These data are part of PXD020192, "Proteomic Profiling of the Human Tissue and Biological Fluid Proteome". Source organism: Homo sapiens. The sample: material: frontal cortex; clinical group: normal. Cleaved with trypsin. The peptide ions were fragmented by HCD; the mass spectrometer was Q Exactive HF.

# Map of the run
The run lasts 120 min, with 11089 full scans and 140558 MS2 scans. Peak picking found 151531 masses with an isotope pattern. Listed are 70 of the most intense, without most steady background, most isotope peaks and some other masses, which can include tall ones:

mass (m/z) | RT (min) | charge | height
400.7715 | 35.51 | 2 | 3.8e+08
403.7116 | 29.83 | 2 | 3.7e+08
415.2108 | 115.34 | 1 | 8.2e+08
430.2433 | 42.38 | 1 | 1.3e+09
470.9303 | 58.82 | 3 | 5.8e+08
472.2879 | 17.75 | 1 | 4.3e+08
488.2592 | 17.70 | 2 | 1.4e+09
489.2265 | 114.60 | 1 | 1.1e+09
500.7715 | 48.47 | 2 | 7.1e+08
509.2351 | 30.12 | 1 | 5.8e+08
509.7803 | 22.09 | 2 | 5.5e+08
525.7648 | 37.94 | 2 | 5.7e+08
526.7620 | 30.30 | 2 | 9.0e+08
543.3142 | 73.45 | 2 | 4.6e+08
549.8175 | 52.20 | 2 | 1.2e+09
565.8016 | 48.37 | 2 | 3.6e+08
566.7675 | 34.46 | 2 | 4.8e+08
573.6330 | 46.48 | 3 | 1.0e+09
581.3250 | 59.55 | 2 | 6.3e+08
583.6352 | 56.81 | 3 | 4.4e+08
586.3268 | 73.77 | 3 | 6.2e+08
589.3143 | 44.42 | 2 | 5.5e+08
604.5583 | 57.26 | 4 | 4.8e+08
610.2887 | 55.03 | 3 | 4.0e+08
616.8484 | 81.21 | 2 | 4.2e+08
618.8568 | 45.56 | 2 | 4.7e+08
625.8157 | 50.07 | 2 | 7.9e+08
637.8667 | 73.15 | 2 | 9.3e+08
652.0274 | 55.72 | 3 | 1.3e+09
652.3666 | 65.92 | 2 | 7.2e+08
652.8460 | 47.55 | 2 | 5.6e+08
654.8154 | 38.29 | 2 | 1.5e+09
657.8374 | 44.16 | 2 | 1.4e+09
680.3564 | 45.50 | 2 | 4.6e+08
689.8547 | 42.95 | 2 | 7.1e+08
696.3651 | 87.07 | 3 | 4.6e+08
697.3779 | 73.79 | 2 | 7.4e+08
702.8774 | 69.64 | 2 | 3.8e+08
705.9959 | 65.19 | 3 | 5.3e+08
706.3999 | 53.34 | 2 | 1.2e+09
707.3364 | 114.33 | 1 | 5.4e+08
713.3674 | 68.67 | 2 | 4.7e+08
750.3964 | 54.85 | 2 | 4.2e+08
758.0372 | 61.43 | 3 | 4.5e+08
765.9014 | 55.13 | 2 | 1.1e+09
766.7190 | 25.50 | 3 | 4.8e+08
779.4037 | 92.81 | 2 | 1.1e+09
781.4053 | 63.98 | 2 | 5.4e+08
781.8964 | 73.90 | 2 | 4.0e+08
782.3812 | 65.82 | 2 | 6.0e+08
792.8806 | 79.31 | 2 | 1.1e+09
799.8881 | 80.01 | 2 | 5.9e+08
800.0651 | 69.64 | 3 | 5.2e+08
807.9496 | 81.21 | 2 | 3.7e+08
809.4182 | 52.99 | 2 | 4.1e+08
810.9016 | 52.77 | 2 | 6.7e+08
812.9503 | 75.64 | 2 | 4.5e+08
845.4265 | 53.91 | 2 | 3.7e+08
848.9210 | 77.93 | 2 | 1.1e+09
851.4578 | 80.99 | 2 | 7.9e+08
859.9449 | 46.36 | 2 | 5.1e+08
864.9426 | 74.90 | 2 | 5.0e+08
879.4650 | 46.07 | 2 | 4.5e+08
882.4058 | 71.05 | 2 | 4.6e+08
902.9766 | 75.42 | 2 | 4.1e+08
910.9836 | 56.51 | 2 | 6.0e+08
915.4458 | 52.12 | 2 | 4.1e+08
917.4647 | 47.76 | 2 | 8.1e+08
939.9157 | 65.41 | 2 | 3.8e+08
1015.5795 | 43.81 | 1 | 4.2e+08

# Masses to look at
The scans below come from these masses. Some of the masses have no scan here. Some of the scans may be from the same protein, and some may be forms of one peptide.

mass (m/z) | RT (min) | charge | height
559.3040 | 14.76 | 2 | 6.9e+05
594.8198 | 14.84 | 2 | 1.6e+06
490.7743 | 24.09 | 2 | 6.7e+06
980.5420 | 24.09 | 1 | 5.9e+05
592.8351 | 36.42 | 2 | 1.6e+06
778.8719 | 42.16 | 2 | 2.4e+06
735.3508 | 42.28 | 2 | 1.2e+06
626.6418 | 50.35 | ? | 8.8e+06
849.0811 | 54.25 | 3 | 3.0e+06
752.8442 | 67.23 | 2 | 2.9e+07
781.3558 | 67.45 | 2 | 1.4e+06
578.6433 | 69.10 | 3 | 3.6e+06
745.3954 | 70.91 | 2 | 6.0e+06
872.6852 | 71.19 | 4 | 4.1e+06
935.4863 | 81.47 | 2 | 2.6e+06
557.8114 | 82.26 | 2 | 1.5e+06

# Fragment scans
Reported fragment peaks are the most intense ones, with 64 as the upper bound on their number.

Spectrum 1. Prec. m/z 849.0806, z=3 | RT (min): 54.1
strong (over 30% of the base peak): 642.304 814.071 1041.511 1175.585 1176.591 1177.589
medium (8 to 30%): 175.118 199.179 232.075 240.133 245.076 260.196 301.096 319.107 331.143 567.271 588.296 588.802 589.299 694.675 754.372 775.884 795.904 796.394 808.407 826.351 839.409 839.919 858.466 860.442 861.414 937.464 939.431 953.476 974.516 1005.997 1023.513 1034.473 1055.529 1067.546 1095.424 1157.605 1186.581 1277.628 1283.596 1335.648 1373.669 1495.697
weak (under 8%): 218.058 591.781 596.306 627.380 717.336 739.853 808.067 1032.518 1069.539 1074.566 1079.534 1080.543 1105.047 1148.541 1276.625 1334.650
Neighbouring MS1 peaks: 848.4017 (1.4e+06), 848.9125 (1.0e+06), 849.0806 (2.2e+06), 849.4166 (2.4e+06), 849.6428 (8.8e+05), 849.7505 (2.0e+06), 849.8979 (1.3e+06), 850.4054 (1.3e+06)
Sequences that fit:
* AC[Carbamidomethyl]VVHGSDLKDM[Carbamidomethyl]TSEQLDEILK (0.40)
Peaks accounted for: b2 at 232.075, y2 at 260.196, b3 at 331.143, b5 at 567.271, b11 2+ at 591.781, y12 2+ at 739.853, b8 at 826.351, y14 2+ at 860.442, b9 at 939.431, y9 at 1074.566

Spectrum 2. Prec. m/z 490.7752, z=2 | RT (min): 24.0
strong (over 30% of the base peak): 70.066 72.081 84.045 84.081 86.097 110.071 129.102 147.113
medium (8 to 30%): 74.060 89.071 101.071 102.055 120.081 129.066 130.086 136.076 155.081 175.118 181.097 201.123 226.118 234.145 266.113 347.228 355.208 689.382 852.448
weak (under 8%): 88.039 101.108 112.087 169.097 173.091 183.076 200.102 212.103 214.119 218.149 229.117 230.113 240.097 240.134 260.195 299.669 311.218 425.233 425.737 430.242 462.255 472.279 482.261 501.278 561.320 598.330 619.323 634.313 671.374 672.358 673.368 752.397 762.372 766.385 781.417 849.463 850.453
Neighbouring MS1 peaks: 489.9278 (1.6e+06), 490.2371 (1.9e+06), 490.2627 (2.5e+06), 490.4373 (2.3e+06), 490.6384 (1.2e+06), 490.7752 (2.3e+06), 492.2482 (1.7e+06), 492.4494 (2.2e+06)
Sequences that fit:
* KYQVDLSK (0.99)
Peaks accounted for: V immonium at 72.081, Q-NH3 immonium at 84.045, K-NH3 immonium at 84.081, L/I immonium at 86.097, D immonium at 88.039, Q immonium at 101.071, a1 at 101.108, y1-H2O at 129.102, y1-NH3 at 130.086, Y immonium at 136.076, y1 at 147.113, y2 at 234.145, y3 at 347.228, y4 at 462.255, parent-NH3 2+ at 482.261, b4-H2O at 501.278, y5 at 561.320, b5 at 634.313, y6-H2O at 671.374, y6-NH3 at 672.358, y6 at 689.382, y7 at 852.448

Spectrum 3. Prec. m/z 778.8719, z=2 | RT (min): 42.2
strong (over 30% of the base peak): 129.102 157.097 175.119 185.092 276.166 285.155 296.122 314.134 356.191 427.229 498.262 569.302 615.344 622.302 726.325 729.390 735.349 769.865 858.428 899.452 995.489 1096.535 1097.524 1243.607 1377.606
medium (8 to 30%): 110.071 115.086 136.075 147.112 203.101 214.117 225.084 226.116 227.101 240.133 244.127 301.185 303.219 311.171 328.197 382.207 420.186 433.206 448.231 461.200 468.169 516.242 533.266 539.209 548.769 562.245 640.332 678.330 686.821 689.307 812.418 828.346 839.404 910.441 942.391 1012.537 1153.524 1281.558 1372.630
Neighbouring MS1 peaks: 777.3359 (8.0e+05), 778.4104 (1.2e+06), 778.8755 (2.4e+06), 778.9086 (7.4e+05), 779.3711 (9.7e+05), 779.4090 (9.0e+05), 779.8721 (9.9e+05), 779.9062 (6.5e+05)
Sequences that fit:
* SPEFTHENPLETR (0.99)
Peaks accounted for: H immonium at 110.071, a2 at 157.097, y1 at 175.119, b2 at 185.092, PE internal at 227.101, y2 at 276.166, b3-H2O at 296.122, b3 at 314.134, y6-H2O 2+ at 356.191, a4 at 433.206, b4 at 461.200, y9 2+ at 548.769, b5 at 562.245, y5 at 615.344, y10 2+ at 622.302, y11 2+ at 686.821, y6 at 729.390, y12 2+ at 735.349, parent-H2O 2+ at 769.865, b7 at 828.346, y7 at 858.428, b8 at 942.391, y8 at 995.489, y9 at 1096.535, y10 at 1243.607, b11 at 1281.558, y11 at 1372.630

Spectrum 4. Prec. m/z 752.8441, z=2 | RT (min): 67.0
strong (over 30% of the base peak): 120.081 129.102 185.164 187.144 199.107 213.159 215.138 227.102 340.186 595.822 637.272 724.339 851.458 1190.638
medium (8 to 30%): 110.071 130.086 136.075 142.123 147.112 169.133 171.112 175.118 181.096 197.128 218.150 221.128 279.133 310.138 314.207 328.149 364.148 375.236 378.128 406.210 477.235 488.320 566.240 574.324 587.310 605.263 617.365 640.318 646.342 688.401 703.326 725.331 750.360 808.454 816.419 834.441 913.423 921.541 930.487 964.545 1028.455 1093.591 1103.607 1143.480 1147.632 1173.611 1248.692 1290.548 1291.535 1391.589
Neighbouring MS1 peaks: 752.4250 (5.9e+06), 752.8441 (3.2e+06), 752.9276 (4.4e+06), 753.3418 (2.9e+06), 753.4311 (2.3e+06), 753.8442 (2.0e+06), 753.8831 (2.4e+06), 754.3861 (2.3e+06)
Sequences that fit:
* ITFDDYIAC[Carbamidomethyl]C[Carbamidomethyl]VK (0.99)
Peaks accounted for: F immonium at 120.081, y1-H2O at 129.102, y1-NH3 at 130.086, Y immonium at 136.075, y1 at 147.112, a2 at 187.144, b2-H2O at 197.128, b2 at 215.138, TFD internal at 364.148, FDD internal at 378.128, y3 at 406.210, b4 at 477.235, y4 at 566.240, y5 at 637.272, y6 at 750.360, y7 at 913.423, y8 at 1028.455, y9 at 1143.480, y10 at 1290.548, y11 at 1391.589

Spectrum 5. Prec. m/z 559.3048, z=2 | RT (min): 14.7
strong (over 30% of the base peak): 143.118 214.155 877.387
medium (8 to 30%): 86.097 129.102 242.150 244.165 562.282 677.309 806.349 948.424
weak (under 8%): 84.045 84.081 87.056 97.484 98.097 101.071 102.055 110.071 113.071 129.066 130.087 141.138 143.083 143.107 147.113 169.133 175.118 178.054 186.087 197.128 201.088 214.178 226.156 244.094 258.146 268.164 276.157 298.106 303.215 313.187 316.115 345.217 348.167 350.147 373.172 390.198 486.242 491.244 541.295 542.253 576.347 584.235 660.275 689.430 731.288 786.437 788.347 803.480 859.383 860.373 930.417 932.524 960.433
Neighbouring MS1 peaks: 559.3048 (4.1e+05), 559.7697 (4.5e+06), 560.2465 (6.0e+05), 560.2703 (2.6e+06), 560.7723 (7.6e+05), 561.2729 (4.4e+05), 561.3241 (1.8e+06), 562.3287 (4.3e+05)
Sequences that fit:
* GQENISVSKR (0.75)
Peaks accounted for: E-H2O immonium at 84.045, K-NH3 immonium at 84.081, L/I immonium at 86.097, N immonium at 87.056, Q immonium at 101.071, E immonium at 102.055, y1 at 175.118, b2 at 186.087, b3-NH3 at 298.106, y2 at 303.215, y6 2+ at 345.217, b5 at 542.253, y5 at 576.347, y6 at 689.430, y7-NH3 at 786.437, y7 at 803.480, y8 at 932.524

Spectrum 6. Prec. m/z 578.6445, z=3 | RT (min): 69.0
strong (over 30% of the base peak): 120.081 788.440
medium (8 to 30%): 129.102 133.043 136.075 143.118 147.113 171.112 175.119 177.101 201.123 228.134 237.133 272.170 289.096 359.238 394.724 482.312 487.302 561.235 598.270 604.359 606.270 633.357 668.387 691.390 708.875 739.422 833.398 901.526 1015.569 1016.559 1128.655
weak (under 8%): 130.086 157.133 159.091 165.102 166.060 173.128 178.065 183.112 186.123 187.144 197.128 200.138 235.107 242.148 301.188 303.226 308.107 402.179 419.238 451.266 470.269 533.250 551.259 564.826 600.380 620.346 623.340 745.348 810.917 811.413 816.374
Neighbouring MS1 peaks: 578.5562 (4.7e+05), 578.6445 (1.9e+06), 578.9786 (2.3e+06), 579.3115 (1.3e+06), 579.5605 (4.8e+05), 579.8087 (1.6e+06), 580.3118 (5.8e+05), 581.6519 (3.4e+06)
Sequences that fit:
* LGFC[Carbamidomethyl]QLNLPSGKFPR (0.99)
Peaks accounted for: F immonium at 120.081, C(cam) immonium at 133.043, a2 at 143.118, b2 at 171.112, y1 at 175.119, GK internal at 186.123, LN-CO internal at 200.138, LN internal at 228.134, QL internal at 242.148, y2 at 272.170, C[Carbamidomethyl]Q internal at 289.096, FC[Carbamidomethyl] internal at 308.107, y7 2+ at 394.724, C[Carbamidomethyl]QL internal at 402.179, y3 at 419.238, y8 2+ at 451.266, y10 2+ at 564.826, y5 at 604.359, b5 at 606.270, y11-NH3 2+ at 620.346, y6 at 691.390, y12 2+ at 708.875, y7 at 788.440, y14 2+ at 810.917, y14 2+ M+1 at 811.413, b7-NH3 at 816.374, b7 at 833.398, y8 at 901.526, y9 at 1015.569, y10 at 1128.655

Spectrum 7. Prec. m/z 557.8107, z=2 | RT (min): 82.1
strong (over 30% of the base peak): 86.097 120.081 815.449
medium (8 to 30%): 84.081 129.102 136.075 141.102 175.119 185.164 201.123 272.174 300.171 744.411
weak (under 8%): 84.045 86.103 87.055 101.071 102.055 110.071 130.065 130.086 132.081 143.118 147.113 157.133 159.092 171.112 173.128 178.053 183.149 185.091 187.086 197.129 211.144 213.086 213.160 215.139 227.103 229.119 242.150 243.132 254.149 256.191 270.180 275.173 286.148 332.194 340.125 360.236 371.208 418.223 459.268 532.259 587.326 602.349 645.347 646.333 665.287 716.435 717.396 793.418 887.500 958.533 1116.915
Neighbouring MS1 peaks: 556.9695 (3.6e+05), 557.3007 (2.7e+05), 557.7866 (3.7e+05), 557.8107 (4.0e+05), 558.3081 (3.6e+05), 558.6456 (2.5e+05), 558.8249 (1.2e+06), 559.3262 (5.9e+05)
Sequences that fit:
* LWAVLNGWR (0.99)
Peaks accounted for: L/I immonium at 86.097, N immonium at 87.055, W immonium at 159.092, y1 at 175.119, a2 at 272.174, b2 at 300.171, b3 at 371.208, y3 at 418.223, y4 at 532.259, y5 at 645.347, y6 at 744.411, y7 at 815.449

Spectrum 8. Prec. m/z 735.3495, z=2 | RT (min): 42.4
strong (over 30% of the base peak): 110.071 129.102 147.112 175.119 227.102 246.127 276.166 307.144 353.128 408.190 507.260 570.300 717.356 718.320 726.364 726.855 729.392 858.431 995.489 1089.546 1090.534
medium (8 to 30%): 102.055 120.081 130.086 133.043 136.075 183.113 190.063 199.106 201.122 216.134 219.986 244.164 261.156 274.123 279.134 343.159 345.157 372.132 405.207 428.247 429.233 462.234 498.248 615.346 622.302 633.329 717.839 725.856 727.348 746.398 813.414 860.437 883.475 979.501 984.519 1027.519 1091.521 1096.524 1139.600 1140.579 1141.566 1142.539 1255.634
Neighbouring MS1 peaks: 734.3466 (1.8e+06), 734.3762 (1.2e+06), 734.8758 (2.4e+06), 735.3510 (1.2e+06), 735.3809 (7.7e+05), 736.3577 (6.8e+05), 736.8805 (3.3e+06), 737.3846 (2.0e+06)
Compared with scan 3, the neutral mass is about 87.04 Da lighter. Shared peaks include scan 3's y1, y2, y5, y6, y7, y8, y9 and y10 2+.
Sequences that fit:
* PEFTHENPLETR (0.90)
Peaks accounted for: E immonium at 102.055, H immonium at 110.071, F immonium at 120.081, y1 at 175.119, a2 at 199.106, b2 at 227.102, y2 at 276.166, y3 at 405.207, y8 2+ at 498.248, y5 at 615.346, y10 2+ at 622.302, y6 at 729.392, y7 at 858.431, y8 at 995.489, y9 at 1096.524

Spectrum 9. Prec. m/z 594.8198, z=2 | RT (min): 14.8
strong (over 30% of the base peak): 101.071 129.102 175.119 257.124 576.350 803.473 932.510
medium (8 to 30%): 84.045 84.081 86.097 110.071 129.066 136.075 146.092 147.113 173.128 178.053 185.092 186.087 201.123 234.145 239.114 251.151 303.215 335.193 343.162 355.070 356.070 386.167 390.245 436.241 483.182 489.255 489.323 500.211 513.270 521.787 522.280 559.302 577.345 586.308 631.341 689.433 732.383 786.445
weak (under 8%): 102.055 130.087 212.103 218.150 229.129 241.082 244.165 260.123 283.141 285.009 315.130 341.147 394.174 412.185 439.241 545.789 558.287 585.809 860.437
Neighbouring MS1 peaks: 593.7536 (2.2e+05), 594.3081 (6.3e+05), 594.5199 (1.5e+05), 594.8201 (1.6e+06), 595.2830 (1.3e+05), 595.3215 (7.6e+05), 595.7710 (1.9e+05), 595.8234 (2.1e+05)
Sequences that fit:
* AGQENISVSKR (0.99)
Peaks accounted for: E-H2O immonium at 84.045, K-NH3 immonium at 84.081, L/I immonium at 86.097, a2 at 101.071, E immonium at 102.055, b2 at 129.066, IS-CO internal at 173.128, y1 at 175.119, GQ internal at 186.087, IS internal at 201.123, a3 at 229.129, b3-H2O at 239.114, b3 at 257.124, y2 at 303.215, GQE internal at 315.130, b4 at 386.167, y3 at 390.245, b5-NH3 at 483.182, b5 at 500.211, y9-H2O 2+ at 521.787, y9-NH3 2+ at 522.280, y10 2+ at 559.302, y5 at 576.350, parent-H2O 2+ at 585.809, parent-NH3 2+ at 586.308, y6 at 689.433, y7-NH3 at 786.445, y7 at 803.473, y8 at 932.510

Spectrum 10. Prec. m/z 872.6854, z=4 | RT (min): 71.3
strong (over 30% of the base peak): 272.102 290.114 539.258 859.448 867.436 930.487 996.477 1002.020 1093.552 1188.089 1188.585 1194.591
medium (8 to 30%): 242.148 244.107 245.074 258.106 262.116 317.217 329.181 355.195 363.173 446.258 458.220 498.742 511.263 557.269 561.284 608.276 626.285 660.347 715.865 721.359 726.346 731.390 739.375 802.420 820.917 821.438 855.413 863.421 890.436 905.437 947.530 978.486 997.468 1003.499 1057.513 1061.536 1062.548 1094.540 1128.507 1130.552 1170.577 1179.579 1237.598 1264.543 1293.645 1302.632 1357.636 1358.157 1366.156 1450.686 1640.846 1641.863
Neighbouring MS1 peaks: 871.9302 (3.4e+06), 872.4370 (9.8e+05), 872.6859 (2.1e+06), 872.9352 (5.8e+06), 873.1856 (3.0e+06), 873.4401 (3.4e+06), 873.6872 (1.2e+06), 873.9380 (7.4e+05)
Sequences that fit:
* W[Oxidation]SGPLSLQEVDEQPQHPLHVTYAGAAVDELGK (0.70)
Peaks accounted for: LQ internal at 242.148, DE internal at 245.074, QE internal at 258.106, a2 at 262.116, b2-H2O at 272.102, b2 at 290.114, y3 at 317.217, SLQ internal at 329.181, SGPL internal at 355.195, PQH internal at 363.173, y4 at 446.258, SLQE internal at 458.220, b5-H2O at 539.258, b5 at 557.269, y5 at 561.284, b6-H2O at 626.285, y6 at 660.347, y14 2+ at 715.865, y7 at 731.390, b7-H2O at 739.375, y8 at 802.420, y16 2+ at 820.917, y9 at 859.448, b8-H2O at 867.436, y10 at 930.487, b9-H2O at 996.477, b9-NH3 at 997.468, y19 2+ at 1002.020, y20-NH3 2+ at 1057.513, y11 at 1093.552, y21 2+ at 1130.552, y22-NH3 2+ at 1179.579, y22 2+ at 1188.089, y22 2+ M+1 at 1188.585, y12 at 1194.591, y23 2+ at 1237.598, y13 at 1293.645, b12 at 1357.636, y25 2+ at 1366.156, y16 at 1640.846, y16 M+1 at 1641.863

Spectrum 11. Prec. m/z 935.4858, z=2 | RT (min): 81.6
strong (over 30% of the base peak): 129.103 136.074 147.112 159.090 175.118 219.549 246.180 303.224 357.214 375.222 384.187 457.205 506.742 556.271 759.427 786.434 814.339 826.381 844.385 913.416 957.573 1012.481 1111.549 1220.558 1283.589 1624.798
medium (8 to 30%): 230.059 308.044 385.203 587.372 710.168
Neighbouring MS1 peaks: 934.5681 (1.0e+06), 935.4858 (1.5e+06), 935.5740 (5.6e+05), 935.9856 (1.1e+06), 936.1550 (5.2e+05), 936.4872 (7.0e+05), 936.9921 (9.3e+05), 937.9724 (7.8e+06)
Sequences that fit:
* M[Oxidation]QINAE[Dehydrated]EVVVGDLVEVK (0.40)
* M[Oxidation]QINAEE[Dehydrated]VVVGDLVEVK (0.40)
The fragments leave the site open.
Peaks accounted for (first sequence): y1-H2O at 129.103, y1 at 147.112, y2 at 246.180, y3-H2O at 357.214, y3 at 375.222, y5 at 587.372, y7 at 759.427, b7 at 814.339, b8 at 913.416, y9 at 957.573, b9 at 1012.481, b10 at 1111.549, b12 at 1283.589, b15 at 1624.798

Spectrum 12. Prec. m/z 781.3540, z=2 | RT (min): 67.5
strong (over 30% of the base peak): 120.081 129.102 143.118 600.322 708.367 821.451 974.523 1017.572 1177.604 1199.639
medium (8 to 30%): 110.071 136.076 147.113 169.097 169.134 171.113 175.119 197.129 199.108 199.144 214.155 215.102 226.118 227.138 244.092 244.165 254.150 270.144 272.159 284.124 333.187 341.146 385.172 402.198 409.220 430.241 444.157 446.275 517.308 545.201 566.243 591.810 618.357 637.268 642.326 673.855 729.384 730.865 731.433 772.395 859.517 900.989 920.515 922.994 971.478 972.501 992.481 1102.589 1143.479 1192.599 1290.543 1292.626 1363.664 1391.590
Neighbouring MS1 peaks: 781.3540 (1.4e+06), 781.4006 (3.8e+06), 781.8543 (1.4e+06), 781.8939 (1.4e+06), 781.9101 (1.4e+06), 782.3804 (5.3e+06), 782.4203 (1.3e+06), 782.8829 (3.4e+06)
Relative to scan 4, the neutral mass is about 57.02 Da heavier. Recurring here: that scan's y1, y4, y9, y10 and y11. Shifted by that mass: scan 4's b2 to 272.159.
Sequences that fit:
* [Carbamidomethyl]-ITFDDYIAC[Carbamidomethyl]C[Carbamidomethyl]VK (0.70)
Peaks accounted for: F immonium at 120.081, y1-H2O at 129.102, Y immonium at 136.076, a1 at 143.118, y1 at 147.113, b1 at 171.113, a2 at 244.165, b2-H2O at 254.150, b2 at 272.159, y4 at 566.243, y9 at 1143.479, y10 at 1290.543, y11 at 1391.590

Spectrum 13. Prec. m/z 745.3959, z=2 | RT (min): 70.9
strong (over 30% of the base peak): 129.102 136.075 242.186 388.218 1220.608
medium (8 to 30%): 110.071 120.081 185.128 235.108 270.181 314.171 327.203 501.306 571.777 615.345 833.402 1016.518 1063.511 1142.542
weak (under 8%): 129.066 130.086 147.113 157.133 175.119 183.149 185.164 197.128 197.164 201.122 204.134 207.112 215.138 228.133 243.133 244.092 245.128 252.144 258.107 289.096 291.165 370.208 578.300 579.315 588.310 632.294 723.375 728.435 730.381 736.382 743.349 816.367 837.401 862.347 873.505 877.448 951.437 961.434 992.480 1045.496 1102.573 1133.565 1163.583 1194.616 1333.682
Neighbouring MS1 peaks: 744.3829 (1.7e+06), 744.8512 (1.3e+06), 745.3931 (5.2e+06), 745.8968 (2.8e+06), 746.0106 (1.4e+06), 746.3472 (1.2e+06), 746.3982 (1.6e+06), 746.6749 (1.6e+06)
Sequences that fit:
* [Carbamidomethyl]-VLGFC[Carbamidomethyl]QLNLPSGK (0.85)
Peaks accounted for: F immonium at 120.081, a1 at 129.102, y1-NH3 at 130.086, y1 at 147.113, y2 at 204.134, LN internal at 228.133, a2 at 242.186, b2 at 270.181, C[Carbamidomethyl]Q internal at 289.096, y3 at 291.165, b3 at 327.203, y4-H2O at 370.208, y4 at 388.218, y5 at 501.306, y6 at 615.345, y7 at 728.435, parent-H2O 2+ at 736.382, y9 at 1016.518, b9 at 1102.573, y10 at 1163.583, y11 at 1220.608, y12 at 1333.682

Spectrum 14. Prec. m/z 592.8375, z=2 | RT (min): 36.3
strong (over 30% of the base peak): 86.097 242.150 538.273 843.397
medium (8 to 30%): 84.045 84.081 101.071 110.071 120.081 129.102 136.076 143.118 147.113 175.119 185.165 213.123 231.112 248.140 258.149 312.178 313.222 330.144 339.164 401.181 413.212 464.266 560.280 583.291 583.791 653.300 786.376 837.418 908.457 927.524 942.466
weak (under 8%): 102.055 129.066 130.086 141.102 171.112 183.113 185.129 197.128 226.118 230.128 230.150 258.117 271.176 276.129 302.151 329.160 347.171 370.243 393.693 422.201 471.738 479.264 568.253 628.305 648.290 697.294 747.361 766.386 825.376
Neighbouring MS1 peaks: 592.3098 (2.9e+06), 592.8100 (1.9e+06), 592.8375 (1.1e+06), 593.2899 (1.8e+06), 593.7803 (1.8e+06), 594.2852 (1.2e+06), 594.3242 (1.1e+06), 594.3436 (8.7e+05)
Sequences that fit:
* [Carbamidomethyl]-LSPQAVNSIAK (0.35)
Peaks accounted for: Q-NH3 immonium at 84.045, K-NH3 immonium at 84.081, L/I immonium at 86.097, Q immonium at 101.071, y1-H2O at 129.102, y1-NH3 at 130.086, a1 at 143.118, y1 at 147.113, b1 at 171.112, a2 at 230.150, y3-H2O at 313.222, QAVN internal at 413.212, y9 2+ at 464.266, y9 at 927.524

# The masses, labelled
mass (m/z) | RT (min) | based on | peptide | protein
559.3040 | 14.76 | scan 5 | GQENISVSKR (uncertain) | ATP1A2, if the peptide is right
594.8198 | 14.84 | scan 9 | AGQENISVSKR | ATP1A2
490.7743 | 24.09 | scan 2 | KYQVDLSK | ATP1A2
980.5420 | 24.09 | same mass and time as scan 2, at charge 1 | KYQVDLSK | ATP1A2
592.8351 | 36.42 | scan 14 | [Carbamidomethyl]-LSPQAVNSIAK (only a guess) | SRI, if the peptide is right
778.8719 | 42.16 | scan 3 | SPEFTHENPLETR | ATP1A2
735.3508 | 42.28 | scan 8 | PEFTHENPLETR | ATP1A2
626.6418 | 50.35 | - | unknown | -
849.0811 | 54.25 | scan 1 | AC[Carbamidomethyl]VVHGSDLKDM[Carbamidomethyl]TSEQLDEILK (only a guess) | ATP1A2, if the peptide is right
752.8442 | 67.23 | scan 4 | ITFDDYIAC[Carbamidomethyl]C[Carbamidomethyl]VK | SRI
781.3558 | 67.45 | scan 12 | [Carbamidomethyl]-ITFDDYIAC[Carbamidomethyl]C[Carbamidomethyl]VK (uncertain) | SRI, if the peptide is right
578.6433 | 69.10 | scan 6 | LGFC[Carbamidomethyl]QLNLPSGKFPR | ATP1A2
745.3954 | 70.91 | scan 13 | [Carbamidomethyl]-VLGFC[Carbamidomethyl]QLNLPSGK | ATP1A2
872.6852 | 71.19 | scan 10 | W[Oxidation]SGPLSLQEVDEQPQHPLHVTYAGAAVDELGK (uncertain) | PEBP1, if the peptide is right
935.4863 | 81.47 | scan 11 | M[Oxidation]QINAE[Dehydrated]EVVVGDLVEVK (site uncertain) | ATP1A2
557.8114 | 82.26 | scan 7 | LWAVLNGWR | SRI

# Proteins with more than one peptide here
- Scans 2, 3, 6, 8, 9, 11 and 13: 7 peptides of Sodium/potassium-transporting ATPase subunit alpha-2 (ATP1A2, P50993). These scans cover residues 52-59, 176-192, 226-238, 433-443 and 549-564 of its 1020 residues. Scans 1 and 5 may belong here too.
- Scans 4 and 7: 2 peptides of Sorcin (SRI, P30626). These scans cover residues 98-106 and 154-165 of its 198 residues. Scans 12 and 14 may belong here too.